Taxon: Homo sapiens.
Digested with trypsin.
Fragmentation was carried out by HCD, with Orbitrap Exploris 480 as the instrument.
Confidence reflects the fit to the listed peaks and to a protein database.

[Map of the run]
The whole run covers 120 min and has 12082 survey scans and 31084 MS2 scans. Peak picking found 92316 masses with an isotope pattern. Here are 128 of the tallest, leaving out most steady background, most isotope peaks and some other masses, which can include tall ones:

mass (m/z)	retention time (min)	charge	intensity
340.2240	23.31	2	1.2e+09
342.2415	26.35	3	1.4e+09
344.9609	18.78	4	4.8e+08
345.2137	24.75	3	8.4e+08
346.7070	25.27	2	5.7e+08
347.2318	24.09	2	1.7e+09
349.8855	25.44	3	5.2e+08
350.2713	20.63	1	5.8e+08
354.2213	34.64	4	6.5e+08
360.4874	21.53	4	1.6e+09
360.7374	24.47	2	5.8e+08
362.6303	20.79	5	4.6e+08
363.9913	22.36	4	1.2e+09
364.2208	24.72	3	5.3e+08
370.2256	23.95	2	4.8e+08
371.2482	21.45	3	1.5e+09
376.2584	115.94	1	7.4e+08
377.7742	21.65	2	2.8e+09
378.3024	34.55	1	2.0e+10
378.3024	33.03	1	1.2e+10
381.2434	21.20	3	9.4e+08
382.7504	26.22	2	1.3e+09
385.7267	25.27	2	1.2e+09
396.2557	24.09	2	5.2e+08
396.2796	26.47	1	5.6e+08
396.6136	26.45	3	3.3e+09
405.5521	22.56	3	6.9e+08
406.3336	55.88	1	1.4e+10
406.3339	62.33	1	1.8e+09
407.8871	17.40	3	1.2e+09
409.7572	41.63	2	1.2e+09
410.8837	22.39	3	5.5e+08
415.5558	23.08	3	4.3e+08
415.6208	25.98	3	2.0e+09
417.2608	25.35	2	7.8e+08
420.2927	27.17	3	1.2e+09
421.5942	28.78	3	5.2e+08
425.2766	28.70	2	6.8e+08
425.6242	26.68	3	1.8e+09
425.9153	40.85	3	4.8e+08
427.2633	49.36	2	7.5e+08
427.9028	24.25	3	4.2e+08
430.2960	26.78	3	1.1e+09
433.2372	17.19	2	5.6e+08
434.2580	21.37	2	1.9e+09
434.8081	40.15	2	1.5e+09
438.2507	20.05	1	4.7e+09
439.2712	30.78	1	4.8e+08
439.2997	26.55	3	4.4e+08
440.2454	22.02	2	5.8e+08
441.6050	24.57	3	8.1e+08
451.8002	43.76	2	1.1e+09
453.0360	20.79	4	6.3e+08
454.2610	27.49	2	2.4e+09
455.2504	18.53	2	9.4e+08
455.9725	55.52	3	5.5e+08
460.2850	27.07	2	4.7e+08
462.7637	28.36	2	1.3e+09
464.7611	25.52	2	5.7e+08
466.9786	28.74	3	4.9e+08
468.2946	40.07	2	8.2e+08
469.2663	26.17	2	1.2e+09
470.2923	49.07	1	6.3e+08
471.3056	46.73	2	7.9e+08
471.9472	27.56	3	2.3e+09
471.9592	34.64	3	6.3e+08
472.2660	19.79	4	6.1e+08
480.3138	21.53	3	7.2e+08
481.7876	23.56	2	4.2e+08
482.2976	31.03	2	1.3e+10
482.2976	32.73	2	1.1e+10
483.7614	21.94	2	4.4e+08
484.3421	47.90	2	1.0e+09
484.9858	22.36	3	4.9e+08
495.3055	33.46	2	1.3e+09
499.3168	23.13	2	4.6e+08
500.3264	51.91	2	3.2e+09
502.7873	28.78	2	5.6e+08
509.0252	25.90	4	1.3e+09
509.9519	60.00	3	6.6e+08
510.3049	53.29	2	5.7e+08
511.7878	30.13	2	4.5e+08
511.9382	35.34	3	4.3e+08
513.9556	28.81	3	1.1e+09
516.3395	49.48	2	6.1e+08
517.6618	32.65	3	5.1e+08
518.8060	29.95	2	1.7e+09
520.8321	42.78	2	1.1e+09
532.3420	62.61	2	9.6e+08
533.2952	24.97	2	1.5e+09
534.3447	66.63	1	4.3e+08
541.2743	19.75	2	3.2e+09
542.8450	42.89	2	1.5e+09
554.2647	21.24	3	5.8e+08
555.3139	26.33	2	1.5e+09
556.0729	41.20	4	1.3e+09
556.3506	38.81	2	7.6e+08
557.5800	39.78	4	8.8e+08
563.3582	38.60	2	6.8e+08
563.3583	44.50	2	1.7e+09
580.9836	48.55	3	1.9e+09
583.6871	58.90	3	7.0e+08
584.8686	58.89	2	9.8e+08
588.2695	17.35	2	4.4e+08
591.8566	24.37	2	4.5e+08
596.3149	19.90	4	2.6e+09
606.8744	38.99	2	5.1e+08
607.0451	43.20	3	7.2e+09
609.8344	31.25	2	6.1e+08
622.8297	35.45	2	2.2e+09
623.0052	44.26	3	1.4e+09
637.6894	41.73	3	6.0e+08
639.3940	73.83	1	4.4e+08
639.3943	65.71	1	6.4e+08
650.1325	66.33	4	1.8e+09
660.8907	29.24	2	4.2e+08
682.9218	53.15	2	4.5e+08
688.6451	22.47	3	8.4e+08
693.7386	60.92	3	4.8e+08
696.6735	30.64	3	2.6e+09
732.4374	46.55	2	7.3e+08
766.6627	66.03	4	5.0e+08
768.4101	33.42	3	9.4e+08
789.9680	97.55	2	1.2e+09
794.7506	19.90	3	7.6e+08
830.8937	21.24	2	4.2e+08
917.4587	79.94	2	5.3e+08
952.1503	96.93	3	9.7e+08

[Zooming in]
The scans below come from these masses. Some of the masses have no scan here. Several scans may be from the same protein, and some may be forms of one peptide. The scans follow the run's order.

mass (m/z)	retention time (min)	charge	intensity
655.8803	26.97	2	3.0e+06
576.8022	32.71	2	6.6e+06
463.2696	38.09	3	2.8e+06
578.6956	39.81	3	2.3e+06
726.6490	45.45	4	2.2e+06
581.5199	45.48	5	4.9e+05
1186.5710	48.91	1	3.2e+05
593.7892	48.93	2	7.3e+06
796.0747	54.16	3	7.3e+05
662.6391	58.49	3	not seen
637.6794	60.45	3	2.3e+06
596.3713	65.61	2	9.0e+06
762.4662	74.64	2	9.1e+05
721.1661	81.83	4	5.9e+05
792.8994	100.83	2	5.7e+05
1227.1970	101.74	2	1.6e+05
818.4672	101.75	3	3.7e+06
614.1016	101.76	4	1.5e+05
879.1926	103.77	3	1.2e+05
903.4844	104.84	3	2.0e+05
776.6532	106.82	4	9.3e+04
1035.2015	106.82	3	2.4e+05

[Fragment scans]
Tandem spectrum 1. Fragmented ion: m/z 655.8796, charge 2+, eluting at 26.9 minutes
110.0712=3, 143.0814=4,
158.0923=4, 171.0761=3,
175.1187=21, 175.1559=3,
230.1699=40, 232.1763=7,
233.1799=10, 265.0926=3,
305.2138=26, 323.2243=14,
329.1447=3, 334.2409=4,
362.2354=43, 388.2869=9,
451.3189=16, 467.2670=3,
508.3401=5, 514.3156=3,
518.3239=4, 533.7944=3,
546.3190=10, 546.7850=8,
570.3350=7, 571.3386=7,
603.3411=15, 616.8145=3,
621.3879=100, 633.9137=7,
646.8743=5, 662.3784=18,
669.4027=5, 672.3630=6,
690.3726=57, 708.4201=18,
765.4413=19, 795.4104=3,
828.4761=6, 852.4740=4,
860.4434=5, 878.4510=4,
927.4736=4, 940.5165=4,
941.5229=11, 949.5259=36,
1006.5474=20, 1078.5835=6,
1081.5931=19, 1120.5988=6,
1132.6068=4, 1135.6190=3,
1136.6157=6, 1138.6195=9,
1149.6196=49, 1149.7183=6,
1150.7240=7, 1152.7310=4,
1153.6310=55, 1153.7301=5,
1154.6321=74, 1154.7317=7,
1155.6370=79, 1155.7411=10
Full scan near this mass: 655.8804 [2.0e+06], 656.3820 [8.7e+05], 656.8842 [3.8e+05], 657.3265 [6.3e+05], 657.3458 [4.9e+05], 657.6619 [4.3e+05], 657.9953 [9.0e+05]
Putative peptide: [TMTpro]-GPSGQEK[TMTpro]
Match confidence: 95%
Protein: Potassium voltage-gated channel subfamily B member 1 (KCNB1, Q14721)
Identified fragments:
451.3189 → y1
708.4201 → y3
765.4413 → y4
852.4740 → y5
949.5259 → y6
362.2354 → b1
546.3190 → b3
603.3411 → b4
860.4434 → b6
334.2409 → a1
518.3239 → a3
646.8743 → p-18^2
305.2138 → tag ion

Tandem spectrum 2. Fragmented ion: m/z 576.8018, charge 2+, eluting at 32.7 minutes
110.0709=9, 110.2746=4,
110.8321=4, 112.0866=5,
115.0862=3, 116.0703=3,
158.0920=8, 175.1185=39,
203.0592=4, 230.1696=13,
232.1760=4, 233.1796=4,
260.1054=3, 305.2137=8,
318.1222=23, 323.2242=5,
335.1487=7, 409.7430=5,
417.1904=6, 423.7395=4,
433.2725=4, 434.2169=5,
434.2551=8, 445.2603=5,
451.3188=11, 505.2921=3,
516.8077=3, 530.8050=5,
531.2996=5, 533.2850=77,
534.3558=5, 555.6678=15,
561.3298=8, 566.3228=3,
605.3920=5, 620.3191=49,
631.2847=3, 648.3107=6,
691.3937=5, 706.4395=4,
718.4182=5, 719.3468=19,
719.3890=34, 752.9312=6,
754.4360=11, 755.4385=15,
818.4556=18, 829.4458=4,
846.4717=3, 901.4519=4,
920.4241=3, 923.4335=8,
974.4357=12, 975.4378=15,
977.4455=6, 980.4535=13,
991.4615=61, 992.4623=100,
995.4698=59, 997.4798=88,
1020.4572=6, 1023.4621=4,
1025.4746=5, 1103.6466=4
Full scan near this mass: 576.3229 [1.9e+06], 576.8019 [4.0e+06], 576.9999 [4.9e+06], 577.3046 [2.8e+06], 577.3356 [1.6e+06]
Putative peptide: [TMTpro]-EADVVC[Carbamidomethyl]R
Match confidence: 99%
Protein: Scavenger receptor cysteine-rich type 1 protein M130 (CD163, Q86VB7)
Identified fragments:
175.1185 → y1
335.1487 → y2
434.2169 → y3
533.2850 → y4
648.3107 → y5
719.3468 → y6
434.2551 → b1
505.2921 → b2
620.3191 → b3
719.3890 → b4
818.4556 → b5
158.0920 → y1-17
318.1222 → y2-17
417.1904 → y3-17
631.2847 → y5-17
691.3937 → a4
112.0866 → imm(R-17)
305.2137 → tag ion

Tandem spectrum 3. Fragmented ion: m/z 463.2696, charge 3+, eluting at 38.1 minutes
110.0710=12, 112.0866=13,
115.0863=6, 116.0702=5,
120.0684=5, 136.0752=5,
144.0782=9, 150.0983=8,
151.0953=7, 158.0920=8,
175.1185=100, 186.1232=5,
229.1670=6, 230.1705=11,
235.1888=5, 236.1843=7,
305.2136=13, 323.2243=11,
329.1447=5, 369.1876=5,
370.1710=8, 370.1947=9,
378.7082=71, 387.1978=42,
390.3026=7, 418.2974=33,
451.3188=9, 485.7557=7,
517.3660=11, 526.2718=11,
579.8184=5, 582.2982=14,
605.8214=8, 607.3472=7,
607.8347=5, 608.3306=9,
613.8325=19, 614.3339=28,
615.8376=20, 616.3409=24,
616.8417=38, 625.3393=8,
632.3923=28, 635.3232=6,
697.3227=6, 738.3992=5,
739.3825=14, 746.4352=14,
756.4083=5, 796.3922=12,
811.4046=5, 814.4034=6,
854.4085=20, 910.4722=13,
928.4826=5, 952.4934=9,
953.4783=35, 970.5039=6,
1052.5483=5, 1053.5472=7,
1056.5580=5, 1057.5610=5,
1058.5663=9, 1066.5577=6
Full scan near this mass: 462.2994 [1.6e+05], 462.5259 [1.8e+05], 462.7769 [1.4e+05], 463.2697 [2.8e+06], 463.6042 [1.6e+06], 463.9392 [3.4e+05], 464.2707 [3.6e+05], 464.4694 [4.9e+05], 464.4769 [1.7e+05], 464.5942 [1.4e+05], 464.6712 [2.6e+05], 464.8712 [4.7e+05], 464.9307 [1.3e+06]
Putative peptide: [TMTpro]-IVDNVRPDR
Match confidence: 99%
Protein: Probable ATP-dependent RNA helicase DDX46 (DDX46, Q7L014)
Identified fragments:
175.1185 → y1
387.1978 → y3
756.4083 → y6
378.7082 → y6^2
970.5039 → y8
485.7557 → y8^2
418.2974 → b1
517.3660 → b2
632.3923 → b3
746.4352 → b4
607.3472 → b8^2
158.0920 → y1-17
369.1876 → y3-18
370.1710 → y3-17
526.2718 → y4-17
625.3393 → y5-17
738.3992 → y6-18
739.3825 → y6-17
370.1947 → y6-17^2
854.4085 → y7-17
952.4934 → y8-18
953.4783 → y8-17
390.3026 → a1
329.1447 → int VDN
112.0866 → imm(R-17)
305.2136 → tag ion

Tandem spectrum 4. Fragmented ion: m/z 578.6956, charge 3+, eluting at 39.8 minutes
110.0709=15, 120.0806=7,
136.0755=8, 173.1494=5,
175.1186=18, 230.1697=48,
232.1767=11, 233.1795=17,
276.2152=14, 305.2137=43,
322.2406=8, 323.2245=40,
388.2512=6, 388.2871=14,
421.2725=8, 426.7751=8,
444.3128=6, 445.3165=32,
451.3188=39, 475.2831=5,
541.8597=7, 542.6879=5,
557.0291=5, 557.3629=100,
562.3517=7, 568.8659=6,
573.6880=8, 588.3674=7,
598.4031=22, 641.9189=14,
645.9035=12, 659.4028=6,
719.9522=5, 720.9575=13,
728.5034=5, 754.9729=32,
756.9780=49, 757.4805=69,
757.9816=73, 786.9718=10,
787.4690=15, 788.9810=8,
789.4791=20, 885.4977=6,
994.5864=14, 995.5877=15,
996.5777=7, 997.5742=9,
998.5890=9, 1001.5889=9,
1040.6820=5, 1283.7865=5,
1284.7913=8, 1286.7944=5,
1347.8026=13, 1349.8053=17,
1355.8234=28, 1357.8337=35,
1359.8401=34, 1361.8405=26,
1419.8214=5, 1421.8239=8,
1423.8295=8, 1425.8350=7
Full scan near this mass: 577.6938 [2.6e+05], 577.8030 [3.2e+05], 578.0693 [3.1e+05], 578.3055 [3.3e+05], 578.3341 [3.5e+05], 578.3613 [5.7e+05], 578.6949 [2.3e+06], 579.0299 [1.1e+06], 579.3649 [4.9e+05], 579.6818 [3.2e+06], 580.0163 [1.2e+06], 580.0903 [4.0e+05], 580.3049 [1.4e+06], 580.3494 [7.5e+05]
Putative peptide: [TMTpro]-M[Oxidation]SLAQK[TMTpro]K[TMTpro]
Match confidence: 90%
Protein: Large ribosomal subunit protein uL18 (RPL5, P46777)
Identified fragments:
451.3188 → y1
541.8597 → y4^2
598.4031 → y5^2
641.9189 → y6^2
475.2831 → b2-64
588.3674 → b3-64
659.4028 → b4-64
557.3629 → p-64^3
305.2137 → tag ion

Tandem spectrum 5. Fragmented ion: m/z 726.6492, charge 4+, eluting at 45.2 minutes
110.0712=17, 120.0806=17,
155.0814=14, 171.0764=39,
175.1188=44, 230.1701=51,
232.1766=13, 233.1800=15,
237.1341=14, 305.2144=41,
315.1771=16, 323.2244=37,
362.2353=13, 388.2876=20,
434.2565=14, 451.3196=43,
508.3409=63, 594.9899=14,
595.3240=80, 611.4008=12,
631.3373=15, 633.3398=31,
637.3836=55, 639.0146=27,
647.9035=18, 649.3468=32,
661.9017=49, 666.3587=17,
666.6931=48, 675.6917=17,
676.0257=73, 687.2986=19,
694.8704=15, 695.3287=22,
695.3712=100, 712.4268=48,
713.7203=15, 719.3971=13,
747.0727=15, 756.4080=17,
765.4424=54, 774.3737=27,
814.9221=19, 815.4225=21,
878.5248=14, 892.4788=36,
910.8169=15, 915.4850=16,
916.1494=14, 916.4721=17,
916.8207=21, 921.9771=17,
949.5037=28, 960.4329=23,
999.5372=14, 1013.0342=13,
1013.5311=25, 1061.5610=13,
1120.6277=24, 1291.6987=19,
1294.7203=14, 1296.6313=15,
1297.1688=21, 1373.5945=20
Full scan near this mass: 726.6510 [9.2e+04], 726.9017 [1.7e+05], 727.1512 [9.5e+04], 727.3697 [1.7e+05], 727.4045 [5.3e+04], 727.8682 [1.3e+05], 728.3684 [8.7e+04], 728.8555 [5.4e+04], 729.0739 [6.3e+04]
Putative peptide: [TMTpro]-SK[TMTpro]ENPRNFSDNQLQEGK[TMTpro]
Match confidence: 90%
Protein: Transgelin-2 (TAGLN2, P37802)
Identified fragments:
451.3196 → y1
508.3409 → y2
637.3836 → y3
765.4424 → y4
878.5248 → y5
1120.6277 → y7
892.4788 → b10^2
595.3240 → b10^3
949.5037 → b11^2
633.3398 → b11^3
1013.5311 → b12^2
676.0257 → b12^3
713.7203 → b13^3
756.4080 → b14^3
1061.5610 → b13-17^2
120.0806 → imm(F)
305.2144 → tag ion

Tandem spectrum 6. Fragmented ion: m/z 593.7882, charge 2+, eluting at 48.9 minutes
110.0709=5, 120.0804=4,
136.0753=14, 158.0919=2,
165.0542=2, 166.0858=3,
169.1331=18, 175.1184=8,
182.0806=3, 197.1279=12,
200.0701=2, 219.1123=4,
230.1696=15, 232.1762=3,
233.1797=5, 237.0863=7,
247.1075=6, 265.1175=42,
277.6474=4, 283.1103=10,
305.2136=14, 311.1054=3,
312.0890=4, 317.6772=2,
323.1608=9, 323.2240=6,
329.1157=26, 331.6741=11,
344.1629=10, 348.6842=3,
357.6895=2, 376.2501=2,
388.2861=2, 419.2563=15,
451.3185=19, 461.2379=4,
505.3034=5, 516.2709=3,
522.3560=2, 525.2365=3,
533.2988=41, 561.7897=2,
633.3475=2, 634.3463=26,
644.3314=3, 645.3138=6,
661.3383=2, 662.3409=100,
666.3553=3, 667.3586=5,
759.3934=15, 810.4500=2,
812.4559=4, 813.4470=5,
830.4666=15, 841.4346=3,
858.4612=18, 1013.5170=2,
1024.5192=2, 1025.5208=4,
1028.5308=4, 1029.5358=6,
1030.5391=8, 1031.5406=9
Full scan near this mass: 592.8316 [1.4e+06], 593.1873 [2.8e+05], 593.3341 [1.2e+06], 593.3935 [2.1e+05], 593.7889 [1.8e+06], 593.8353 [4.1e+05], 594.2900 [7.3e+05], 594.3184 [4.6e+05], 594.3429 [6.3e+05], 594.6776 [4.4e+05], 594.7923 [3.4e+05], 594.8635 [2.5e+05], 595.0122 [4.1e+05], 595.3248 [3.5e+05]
Putative peptide: [TMTpro]-NNEPVM[Oxidation]Y
Match confidence: 99%
Protein: Collagen alpha-1(VIII) chain (COL8A1, P27658)
Identified fragments:
182.0806 → y1
329.1157 → y2
525.2365 → y4
419.2563 → b1
533.2988 → b2
662.3409 → b3
759.3934 → b4
858.4612 → b5
265.1175 → y2-64
311.1054 → y2-18
461.2379 → y4-64
516.2709 → b2-17
644.3314 → b3-18
645.3138 → b3-17
841.4346 → b5-17
505.3034 → a2
634.3463 → a3
830.4666 → a5
561.7897 → p-64^2
169.1331 → int PV-28
197.1279 → int PV
344.1629 → int PVM[Oxidation]
136.0753 → imm(Y)
305.2136 → tag ion

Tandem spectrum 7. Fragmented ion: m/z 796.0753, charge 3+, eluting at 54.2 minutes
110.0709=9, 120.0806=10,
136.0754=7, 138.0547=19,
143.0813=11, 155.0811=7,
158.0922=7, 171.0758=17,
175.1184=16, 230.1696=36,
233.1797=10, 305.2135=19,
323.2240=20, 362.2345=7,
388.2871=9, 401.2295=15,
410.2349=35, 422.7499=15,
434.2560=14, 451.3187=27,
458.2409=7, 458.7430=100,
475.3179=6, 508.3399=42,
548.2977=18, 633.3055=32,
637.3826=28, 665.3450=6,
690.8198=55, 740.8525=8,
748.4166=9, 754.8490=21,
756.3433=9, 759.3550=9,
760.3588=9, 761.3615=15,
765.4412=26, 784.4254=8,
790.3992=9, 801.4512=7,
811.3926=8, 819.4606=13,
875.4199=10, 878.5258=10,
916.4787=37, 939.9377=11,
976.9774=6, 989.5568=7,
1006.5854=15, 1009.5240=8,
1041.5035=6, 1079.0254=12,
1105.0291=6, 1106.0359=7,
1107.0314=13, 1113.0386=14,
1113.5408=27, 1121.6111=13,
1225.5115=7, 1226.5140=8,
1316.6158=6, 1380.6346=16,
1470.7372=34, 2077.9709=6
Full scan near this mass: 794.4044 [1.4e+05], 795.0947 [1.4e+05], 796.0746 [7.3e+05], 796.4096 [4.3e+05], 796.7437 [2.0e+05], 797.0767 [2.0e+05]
Relative to scan 5, the neutral mass is about 517.36 Da lighter. The peaks in common include scan 5's y1, y2, y3, y4 and y5. Shifted by that mass, divided by the ion's charge: scan 5's b11^2 to 690.8198 (b9^2 here), b12^2 to 754.8490 (b10^2 here).
Putative peptide: [TMTpro]-ENPRN[Deamidated]FSDN[Deamidated]QLQEGK[TMTpro]
Match confidence: 99%
Protein: Transgelin-2 (TAGLN2, P37802)
Identified fragments:
451.3187 → y1
508.3399 → y2
637.3826 → y3
765.4412 → y4
878.5258 → y5
1006.5854 → y6
1121.6111 → y7
1470.7372 → y10
976.9774 → y14^2
434.2560 → b1
548.2977 → b2
801.4512 → b4
401.2295 → b4^2
916.4787 → b5
458.7430 → b5^2
633.3055 → b8^2
1380.6346 → b9
690.8198 → b9^2
754.8490 → b10^2
811.3926 → b11^2
875.4199 → b12^2
939.9377 → b13^2
748.4166 → y4-17
989.5568 → y6-17
784.4254 → b4-17
790.3992 → p-17^3
120.0806 → imm(F)
305.2135 → tag ion

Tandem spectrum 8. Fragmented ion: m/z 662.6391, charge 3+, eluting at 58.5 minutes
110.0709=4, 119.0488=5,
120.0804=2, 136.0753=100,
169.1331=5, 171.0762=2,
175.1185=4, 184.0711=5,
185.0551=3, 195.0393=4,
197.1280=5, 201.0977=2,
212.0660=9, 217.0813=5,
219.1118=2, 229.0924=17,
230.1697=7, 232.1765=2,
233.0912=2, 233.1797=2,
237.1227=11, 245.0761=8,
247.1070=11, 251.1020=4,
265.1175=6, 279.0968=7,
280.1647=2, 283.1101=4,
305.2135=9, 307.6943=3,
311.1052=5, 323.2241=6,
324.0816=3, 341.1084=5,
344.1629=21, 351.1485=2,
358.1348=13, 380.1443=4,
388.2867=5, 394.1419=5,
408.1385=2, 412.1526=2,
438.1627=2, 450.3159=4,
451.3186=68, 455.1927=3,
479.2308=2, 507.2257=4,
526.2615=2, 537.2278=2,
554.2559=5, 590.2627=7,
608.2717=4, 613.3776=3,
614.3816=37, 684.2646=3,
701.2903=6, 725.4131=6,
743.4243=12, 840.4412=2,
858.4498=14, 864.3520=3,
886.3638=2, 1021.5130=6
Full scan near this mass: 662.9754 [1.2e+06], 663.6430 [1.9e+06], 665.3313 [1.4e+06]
Putative peptide: NNEPVM[Oxidation]YTYDEYK[TMTpro]
Match confidence: 99%
Protein: Collagen alpha-1(VIII) chain (COL8A1, P27658)
Identified fragments:
451.3186 → y1
614.3816 → y2
307.6943 → y2^2
743.4243 → y3
858.4498 → y4
1021.5130 → y5
229.0924 → b2
358.1348 → b3
554.2559 → b5
701.2903 → b6
864.3520 → b7
725.4131 → y3-18
840.4412 → y4-18
212.0660 → b2-17
341.1084 → b3-17
438.1627 → b4-17
537.2278 → b5-17
684.2646 → b6-17
201.0977 → a2
526.2615 → a5
169.1331 → int PV-28
197.1280 → int PV
217.0813 → int DE-28
237.1227 → int YT-28
245.0761 → int DE
247.1070 → int YT-18
251.1020 → int YD-28
265.1175 → int YT
279.0968 → int YD
283.1101 → int M[Oxidation]Y-28
311.1052 → int M[Oxidation]Y
344.1629 → int PVM[Oxidation]
380.1443 → int TYD
394.1419 → int M[Oxidation]YT-18
408.1385 → int YDE
412.1526 → int M[Oxidation]YT
507.2257 → int PVM[Oxidation]Y
608.2717 → int PVM[Oxidation]YT
136.0753 → imm(Y)
305.2135 → tag ion

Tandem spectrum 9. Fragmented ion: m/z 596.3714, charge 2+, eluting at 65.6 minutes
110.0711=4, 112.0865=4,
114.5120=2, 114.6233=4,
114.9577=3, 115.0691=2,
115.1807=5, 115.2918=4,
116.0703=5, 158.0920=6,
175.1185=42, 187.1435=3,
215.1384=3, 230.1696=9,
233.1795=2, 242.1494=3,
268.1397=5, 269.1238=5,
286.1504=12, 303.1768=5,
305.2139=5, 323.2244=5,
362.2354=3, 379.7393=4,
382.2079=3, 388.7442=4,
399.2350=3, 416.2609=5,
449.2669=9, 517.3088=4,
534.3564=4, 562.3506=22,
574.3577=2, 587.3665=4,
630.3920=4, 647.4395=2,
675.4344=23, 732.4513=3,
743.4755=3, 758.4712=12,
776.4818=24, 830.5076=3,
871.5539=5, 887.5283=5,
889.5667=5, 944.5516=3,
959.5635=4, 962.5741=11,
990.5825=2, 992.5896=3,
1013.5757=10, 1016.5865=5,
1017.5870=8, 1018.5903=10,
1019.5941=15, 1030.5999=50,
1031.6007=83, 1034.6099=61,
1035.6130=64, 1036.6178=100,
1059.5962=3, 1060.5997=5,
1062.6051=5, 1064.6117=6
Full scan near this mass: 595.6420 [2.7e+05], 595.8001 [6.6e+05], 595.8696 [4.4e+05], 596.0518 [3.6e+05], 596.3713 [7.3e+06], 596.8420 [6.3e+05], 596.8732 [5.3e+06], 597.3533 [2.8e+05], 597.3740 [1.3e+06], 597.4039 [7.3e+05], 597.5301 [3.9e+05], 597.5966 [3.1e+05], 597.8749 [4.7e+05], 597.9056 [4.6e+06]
Putative peptide: [TMTpro]-GSLLTLQR
Match confidence: 99%
Protein: Aspartyl/asparaginyl beta-hydroxylase (ASPH, Q12797)
Identified fragments:
175.1185 → y1
303.1768 → y2
416.2609 → y3
517.3088 → y4
630.3920 → y5
743.4755 → y6
830.5076 → y7
362.2354 → b1
449.2669 → b2
562.3506 → b3
675.4344 → b4
776.4818 → b5
889.5667 → b6
158.0920 → y1-17
286.1504 → y2-17
399.2350 → y3-17
758.4712 → b5-18
871.5539 → b6-18
534.3564 → a3
647.4395 → a4
587.3665 → p-18^2
112.0865 → imm(R-17)
305.2139 → tag ion

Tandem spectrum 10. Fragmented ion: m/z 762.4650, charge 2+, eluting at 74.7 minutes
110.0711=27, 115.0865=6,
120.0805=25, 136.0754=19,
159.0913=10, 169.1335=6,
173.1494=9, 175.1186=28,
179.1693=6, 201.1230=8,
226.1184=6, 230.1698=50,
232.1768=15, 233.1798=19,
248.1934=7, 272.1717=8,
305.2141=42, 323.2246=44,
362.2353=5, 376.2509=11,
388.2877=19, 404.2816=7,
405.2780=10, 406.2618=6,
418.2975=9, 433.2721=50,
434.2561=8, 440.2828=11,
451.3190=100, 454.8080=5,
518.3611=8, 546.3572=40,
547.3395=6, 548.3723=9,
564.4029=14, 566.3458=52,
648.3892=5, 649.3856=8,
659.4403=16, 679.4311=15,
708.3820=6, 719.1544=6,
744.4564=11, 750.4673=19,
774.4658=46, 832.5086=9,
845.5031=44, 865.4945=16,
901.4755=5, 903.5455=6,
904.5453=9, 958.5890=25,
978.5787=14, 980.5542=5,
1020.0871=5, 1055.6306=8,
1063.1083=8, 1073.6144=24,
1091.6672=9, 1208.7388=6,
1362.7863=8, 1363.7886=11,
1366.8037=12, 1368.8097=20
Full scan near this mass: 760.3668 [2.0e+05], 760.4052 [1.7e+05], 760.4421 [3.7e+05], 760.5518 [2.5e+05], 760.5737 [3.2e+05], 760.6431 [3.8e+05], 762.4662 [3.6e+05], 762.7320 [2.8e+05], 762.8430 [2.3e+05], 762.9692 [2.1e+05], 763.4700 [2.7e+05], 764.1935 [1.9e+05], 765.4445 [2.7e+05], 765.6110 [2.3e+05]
Putative peptide: [TMTpro]-QLVEALDK[TMTpro]
Match confidence: 99%
Protein: Fibroblast growth factor receptor 4 (FGFR4, P22455)
Identified fragments:
451.3190 → y1
566.3458 → y2
679.4311 → y3
750.4673 → y4
978.5787 → y6
1091.6672 → y7
433.2721 → b1
546.3572 → b2
774.4658 → b4
845.5031 → b5
958.5890 → b6
1073.6144 → b7
405.2780 → a1
518.3611 → a2
305.2141 → tag ion

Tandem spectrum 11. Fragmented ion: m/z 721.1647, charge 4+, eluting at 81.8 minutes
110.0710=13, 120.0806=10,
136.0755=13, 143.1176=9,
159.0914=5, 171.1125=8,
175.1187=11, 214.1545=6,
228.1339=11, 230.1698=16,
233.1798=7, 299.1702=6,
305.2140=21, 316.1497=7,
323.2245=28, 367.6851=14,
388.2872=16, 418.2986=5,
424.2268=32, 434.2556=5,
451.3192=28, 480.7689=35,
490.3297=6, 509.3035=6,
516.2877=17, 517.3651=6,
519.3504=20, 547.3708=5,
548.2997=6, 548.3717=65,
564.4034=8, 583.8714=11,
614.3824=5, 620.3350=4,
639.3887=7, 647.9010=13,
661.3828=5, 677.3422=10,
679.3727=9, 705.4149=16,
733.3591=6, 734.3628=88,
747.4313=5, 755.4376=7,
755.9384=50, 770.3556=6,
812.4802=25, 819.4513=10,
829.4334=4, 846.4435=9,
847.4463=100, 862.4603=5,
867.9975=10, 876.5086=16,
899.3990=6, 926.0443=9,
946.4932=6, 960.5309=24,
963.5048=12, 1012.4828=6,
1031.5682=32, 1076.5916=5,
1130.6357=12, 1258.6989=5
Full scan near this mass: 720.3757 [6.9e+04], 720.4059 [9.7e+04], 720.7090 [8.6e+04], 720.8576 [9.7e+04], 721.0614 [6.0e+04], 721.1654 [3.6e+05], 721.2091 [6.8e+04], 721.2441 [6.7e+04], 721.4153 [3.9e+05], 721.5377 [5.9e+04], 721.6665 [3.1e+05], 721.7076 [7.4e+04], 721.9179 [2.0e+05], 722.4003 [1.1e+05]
Putative peptide: [TMTpro]-DAGEGLLAVQITDQEGK[TMTpro]PK[TMTpro]
Match confidence: 99%
Protein: Filamin-B (FLNB, O75369)
Identified fragments:
451.3192 → y1
548.3717 → y2
519.3504 → y4^2
583.8714 → y5^2
647.9010 → y6^2
705.4149 → y7^2
755.9384 → y8^2
812.4802 → y9^2
876.5086 → y10^2
926.0443 → y11^2
548.2997 → b3
677.3422 → b4
734.3628 → b5
847.4463 → b6
960.5309 → b7
1031.5682 → b8
1130.6357 → b9
1258.6989 → b10
639.3887 → y6-17^2
747.4313 → y8-17^2
867.9975 → y10-17^2
829.4334 → b6-18
819.4513 → a6
143.1176 → int GL-28
171.1125 → int GL
228.1339 → int VQ
299.1702 → int AVQ
490.3297 → int GK[TMTpro]
305.2140 → tag ion

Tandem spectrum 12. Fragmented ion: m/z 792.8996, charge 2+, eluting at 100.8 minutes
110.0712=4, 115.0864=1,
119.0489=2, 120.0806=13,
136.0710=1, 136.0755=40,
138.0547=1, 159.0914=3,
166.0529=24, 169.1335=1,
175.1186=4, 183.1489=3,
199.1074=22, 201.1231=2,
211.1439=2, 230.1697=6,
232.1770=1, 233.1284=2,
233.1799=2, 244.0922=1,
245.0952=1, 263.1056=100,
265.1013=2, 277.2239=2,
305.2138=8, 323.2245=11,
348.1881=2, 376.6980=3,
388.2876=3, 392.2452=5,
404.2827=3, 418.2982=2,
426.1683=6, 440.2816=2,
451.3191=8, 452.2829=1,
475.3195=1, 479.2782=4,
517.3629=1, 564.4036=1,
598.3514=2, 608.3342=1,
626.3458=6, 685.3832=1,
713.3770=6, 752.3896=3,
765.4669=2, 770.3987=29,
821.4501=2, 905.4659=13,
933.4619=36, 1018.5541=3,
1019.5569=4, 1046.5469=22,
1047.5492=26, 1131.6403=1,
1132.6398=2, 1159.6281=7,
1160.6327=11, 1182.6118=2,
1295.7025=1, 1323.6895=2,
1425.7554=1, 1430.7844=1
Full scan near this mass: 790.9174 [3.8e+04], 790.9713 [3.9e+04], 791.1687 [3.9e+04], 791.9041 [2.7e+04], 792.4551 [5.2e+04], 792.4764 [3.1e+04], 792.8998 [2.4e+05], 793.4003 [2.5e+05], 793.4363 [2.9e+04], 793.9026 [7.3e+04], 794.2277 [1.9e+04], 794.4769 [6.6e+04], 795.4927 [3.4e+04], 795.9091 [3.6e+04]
Putative peptide: [TMTpro]-SSFSGYLLYPM[Oxidation]
Match confidence: 95%
Protein: Collagen alpha-1(VIII) chain (COL8A1, P27658)
Identified fragments:
166.0529 → y1
263.1056 → y2
426.1683 → y3
392.2452 → b1
479.2782 → b2
626.3458 → b3
713.3770 → b4
770.3987 → b5
933.4619 → b6
1046.5469 → b7
1159.6281 → b8
199.1074 → y2-64
245.0952 → y2-18
608.3342 → b3-18
752.3896 → b5-18
598.3514 → a3
685.3832 → a4
905.4659 → a6
1018.5541 → a7
1131.6403 → a8
120.0806 → imm(F)
136.0755 → imm(Y)
305.2138 → tag ion
1019.5569 → a7 13C
1047.5492 → b7 13C

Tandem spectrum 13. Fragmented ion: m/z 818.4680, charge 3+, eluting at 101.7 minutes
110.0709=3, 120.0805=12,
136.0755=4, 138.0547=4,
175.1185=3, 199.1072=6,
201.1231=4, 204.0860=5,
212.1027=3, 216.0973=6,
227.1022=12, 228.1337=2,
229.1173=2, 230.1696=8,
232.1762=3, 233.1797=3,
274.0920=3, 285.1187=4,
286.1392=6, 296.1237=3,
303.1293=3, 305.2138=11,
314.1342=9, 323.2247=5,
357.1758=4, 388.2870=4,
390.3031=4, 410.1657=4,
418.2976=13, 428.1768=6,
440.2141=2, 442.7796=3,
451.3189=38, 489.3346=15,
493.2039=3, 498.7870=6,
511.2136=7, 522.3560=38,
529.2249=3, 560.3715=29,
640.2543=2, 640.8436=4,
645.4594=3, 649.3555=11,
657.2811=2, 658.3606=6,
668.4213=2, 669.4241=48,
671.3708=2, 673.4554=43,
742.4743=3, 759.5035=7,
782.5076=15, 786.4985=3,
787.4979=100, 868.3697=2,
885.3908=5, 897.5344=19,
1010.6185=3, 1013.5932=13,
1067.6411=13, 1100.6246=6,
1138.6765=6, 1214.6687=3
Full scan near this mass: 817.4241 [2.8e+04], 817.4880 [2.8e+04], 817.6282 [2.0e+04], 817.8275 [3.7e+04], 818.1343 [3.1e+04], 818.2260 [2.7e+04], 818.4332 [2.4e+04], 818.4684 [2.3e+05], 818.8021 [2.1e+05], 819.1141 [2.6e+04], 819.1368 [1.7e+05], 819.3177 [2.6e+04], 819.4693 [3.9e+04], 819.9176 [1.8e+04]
Putative peptide: [TMTpro]-LAALNPESNTAGLDIFAK[TMTpro]
Match confidence: 99%
Protein: Chloride intracellular channel protein 1 (CLIC1, O00299)
Identified fragments:
451.3189 → y1
522.3560 → y2
669.4241 → y3
782.5076 → y4
897.5344 → y5
1010.6185 → y6
1067.6411 → y7
1138.6765 → y8
418.2976 → b1
489.3346 → b2
560.3715 → b3
673.4554 → b4
787.4979 → b5
1013.5932 → b7
1100.6246 → b8
1214.6687 → b9
390.3031 → a1
645.4594 → a4
759.5035 → a5
199.1072 → int PE-28
201.1231 → int LD-28
212.1027 → int NP
216.0973 → int NT
227.1022 → int PE
228.1337 → int LN
229.1173 → int LD
285.1187 → int SNT-18
286.1392 → int GLD
296.1237 → int PES-18
303.1293 → int SNT
314.1342 → int PES
357.1758 → int AGLD
428.1768 → int NPES
529.2249 → int PESNT
120.0805 → imm(F)
305.2138 → tag ion

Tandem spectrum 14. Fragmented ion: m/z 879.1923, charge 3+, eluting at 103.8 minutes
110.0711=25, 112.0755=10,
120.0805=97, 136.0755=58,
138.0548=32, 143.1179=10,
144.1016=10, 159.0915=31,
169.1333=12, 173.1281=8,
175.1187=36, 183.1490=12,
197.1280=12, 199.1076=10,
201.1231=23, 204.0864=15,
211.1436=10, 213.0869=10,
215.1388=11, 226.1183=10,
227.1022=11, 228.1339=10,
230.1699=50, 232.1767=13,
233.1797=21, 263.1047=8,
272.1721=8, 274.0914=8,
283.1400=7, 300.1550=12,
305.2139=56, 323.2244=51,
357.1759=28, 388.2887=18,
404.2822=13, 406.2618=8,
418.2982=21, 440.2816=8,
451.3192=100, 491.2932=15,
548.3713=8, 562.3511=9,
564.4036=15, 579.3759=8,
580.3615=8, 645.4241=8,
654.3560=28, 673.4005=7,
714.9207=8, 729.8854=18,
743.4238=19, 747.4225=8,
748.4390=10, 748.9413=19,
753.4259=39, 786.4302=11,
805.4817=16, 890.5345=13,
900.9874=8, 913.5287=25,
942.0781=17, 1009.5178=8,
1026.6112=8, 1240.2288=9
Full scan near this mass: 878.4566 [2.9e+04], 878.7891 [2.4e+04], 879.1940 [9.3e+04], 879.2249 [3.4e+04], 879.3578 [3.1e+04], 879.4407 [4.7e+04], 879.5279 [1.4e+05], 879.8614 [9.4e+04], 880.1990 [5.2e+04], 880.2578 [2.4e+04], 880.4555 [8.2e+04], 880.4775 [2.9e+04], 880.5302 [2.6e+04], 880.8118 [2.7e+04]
Putative peptide: [TMTpro]-WYVPVK[TMTpro]DLLGIYEK[TMTpro]
Match confidence: 99%
Protein: Phosphatidylinositol-glycan-specific phospholipase D (GPLD1, P80108)
Identified fragments:
451.3192 → y1
580.3615 → y2
743.4238 → y3
913.5287 → y5
1026.6112 → y6
942.0781 → y11^2
491.2932 → b1
654.3560 → b2
753.4259 → b3
748.9413 → b7^2
805.4817 → b8^2
890.5345 → b10^2
562.3511 → y2-18
136.0755 → imm(Y)
159.0915 → imm(W)
305.2139 → tag ion

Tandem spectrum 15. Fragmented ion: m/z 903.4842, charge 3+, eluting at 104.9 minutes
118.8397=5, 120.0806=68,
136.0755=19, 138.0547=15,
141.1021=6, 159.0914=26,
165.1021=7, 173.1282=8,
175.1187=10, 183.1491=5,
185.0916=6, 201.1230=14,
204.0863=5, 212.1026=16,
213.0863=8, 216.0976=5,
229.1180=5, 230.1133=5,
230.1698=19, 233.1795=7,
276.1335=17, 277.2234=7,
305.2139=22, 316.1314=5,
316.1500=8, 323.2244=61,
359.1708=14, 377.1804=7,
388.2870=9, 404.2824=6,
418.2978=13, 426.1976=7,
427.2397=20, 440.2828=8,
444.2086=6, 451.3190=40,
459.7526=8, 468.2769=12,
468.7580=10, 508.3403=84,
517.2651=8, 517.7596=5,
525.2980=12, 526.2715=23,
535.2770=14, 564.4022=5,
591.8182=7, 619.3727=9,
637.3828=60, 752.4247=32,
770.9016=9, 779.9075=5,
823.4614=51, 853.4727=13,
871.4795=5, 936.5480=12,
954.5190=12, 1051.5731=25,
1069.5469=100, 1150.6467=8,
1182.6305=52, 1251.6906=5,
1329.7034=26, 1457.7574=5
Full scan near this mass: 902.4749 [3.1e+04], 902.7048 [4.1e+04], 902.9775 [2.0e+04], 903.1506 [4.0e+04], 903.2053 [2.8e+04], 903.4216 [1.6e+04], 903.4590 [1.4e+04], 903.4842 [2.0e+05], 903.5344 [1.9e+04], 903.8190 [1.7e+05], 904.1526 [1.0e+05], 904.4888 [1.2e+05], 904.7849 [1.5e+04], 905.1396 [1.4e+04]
Putative peptide: [TMTpro]-YGINTTDIFQTVDLWEGK[TMTpro]
Match confidence: 99%
Protein: Transgelin-2 (TAGLN2, P37802)
Identified fragments:
451.3190 → y1
508.3403 → y2
637.3828 → y3
823.4614 → y4
936.5480 → y5
1051.5731 → y6
1150.6467 → y7
1251.6906 → y8
468.2769 → b1
525.2980 → b2
752.4247 → b4
853.4727 → b5
954.5190 → b6
1069.5469 → b7
1182.6305 → b8
1329.7034 → b9
1457.7574 → b10
619.3727 → y3-18
440.2828 → a1
173.1282 → int TV-28
201.1230 → int TV
212.1026 → int QT-18
216.0976 → int NT
229.1180 → int DI
230.1133 → int QT
276.1335 → int FQ
316.1314 → int WE
316.1500 → int TVD
359.1708 → int FQT-18
377.1804 → int FQT
444.2086 → int QTVD
120.0806 → imm(F)
136.0755 → imm(Y)
159.0914 → imm(W)
305.2139 → tag ion

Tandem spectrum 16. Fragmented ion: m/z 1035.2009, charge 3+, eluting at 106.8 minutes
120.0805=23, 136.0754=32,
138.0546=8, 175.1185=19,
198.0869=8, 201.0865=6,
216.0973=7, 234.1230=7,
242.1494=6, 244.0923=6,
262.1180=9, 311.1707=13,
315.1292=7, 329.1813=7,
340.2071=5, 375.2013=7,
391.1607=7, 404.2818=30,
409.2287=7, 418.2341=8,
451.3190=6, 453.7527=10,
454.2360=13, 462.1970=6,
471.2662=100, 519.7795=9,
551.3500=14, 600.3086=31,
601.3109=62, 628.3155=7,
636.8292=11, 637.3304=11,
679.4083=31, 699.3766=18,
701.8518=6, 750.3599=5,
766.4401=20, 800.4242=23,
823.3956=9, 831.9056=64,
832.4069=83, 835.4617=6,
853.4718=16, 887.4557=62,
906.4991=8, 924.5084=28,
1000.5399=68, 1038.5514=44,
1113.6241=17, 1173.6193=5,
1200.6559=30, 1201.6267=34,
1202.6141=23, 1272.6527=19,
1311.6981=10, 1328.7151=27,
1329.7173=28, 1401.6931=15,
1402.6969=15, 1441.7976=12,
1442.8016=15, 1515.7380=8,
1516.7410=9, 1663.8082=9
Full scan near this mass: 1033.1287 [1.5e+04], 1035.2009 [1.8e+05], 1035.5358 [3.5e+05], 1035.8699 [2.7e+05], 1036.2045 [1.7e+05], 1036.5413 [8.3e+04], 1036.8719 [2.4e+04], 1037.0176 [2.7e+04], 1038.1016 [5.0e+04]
Putative peptide: [TMTpro]-VFQSSANYAENFIQSIISTVEPAQR
Match confidence: 99%
Protein: Phosphoglucomutase-1 (PGM1, P36871)
Identified fragments:
175.1185 → y1
471.2662 → y4
600.3086 → y5
699.3766 → y6
800.4242 → y7
887.4557 → y8
1000.5399 → y9
1113.6241 → y10
1200.6559 → y11
1328.7151 → y12
1441.7976 → y13
404.2818 → b1
551.3500 → b2
679.4083 → b3
766.4401 → b4
853.4718 → b5
924.5084 → b6
1038.5514 → b7
1272.6527 → b9
1401.6931 → b10
1515.7380 → b11
454.2360 → y4-17
1311.6981 → y12-17
835.4617 → b5-18
906.4991 → b6-18
198.0869 → int QS-18
201.0865 → int AE
216.0973 → int QS
234.1230 → int NF-28
242.1494 → int IQ
244.0923 → int EN
262.1180 → int NF
311.1707 → int IQS-18
315.1292 → int AEN
329.1813 → int IQS
375.2013 → int NFI
391.1607 → int ENF
462.1970 → int AENF
120.0805 → imm(F)
136.0754 → imm(Y)
1329.7173 → y12 13C
1402.6969 → b10 13C
1442.8016 → y13 13C
1516.7410 → b11 13C

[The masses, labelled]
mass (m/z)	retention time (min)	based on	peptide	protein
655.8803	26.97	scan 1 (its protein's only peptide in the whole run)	[TMTpro]-GPSGQEK[TMTpro]	KCNB1 (rests on one peptide)
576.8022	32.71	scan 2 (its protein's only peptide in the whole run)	[TMTpro]-EADVVC[Carbamidomethyl]R	CD163 (rests on one peptide)
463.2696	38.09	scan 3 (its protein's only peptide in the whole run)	[TMTpro]-IVDNVRPDR	DDX46 (rests on one peptide)
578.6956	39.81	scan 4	[TMTpro]-M[Oxidation]SLAQK[TMTpro]K[TMTpro]	RPL5
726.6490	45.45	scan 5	[TMTpro]-SK[TMTpro]ENPRNFSDNQLQEGK[TMTpro]	TAGLN2
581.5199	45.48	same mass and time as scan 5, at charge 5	[TMTpro]-SK[TMTpro]ENPRNFSDNQLQEGK[TMTpro]	TAGLN2
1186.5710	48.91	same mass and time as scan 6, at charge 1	[TMTpro]-NNEPVM[Oxidation]Y	COL8A1
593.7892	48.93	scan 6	[TMTpro]-NNEPVM[Oxidation]Y	COL8A1
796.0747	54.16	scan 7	[TMTpro]-ENPRN[Deamidated]FSDN[Deamidated]QLQEGK[TMTpro]	TAGLN2
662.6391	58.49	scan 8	NNEPVM[Oxidation]YTYDEYK[TMTpro]	COL8A1
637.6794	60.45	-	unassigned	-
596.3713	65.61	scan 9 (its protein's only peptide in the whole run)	[TMTpro]-GSLLTLQR	ASPH (rests on one peptide)
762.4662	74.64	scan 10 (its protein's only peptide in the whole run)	[TMTpro]-QLVEALDK[TMTpro]	FGFR4 (rests on one peptide)
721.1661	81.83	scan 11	[TMTpro]-DAGEGLLAVQITDQEGK[TMTpro]PK[TMTpro]	FLNB
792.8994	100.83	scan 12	[TMTpro]-SSFSGYLLYPM[Oxidation]	COL8A1
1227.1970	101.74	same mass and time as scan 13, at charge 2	[TMTpro]-LAALNPESNTAGLDIFAK[TMTpro]	CLIC1
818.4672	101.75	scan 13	[TMTpro]-LAALNPESNTAGLDIFAK[TMTpro]	CLIC1
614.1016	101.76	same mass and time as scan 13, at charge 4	[TMTpro]-LAALNPESNTAGLDIFAK[TMTpro]	CLIC1
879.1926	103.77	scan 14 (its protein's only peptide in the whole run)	[TMTpro]-WYVPVK[TMTpro]DLLGIYEK[TMTpro]	GPLD1 (rests on one peptide)
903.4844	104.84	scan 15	[TMTpro]-YGINTTDIFQTVDLWEGK[TMTpro]	TAGLN2
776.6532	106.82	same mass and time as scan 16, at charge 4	[TMTpro]-VFQSSANYAENFIQSIISTVEPAQR	PGM1
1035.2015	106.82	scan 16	[TMTpro]-VFQSSANYAENFIQSIISTVEPAQR	PGM1

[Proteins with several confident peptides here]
- Scans 5, 7 and 15: 3 peptides of Transgelin-2 (TAGLN2, P37802). These scans cover residues 103-120 and 155-171 of its 199 residues.
- Scans 6, 8 and 12: 3 peptides of Collagen alpha-1(VIII) chain (COL8A1, P27658). These scans cover residues 681-693 and 734-744 of its 744 residues.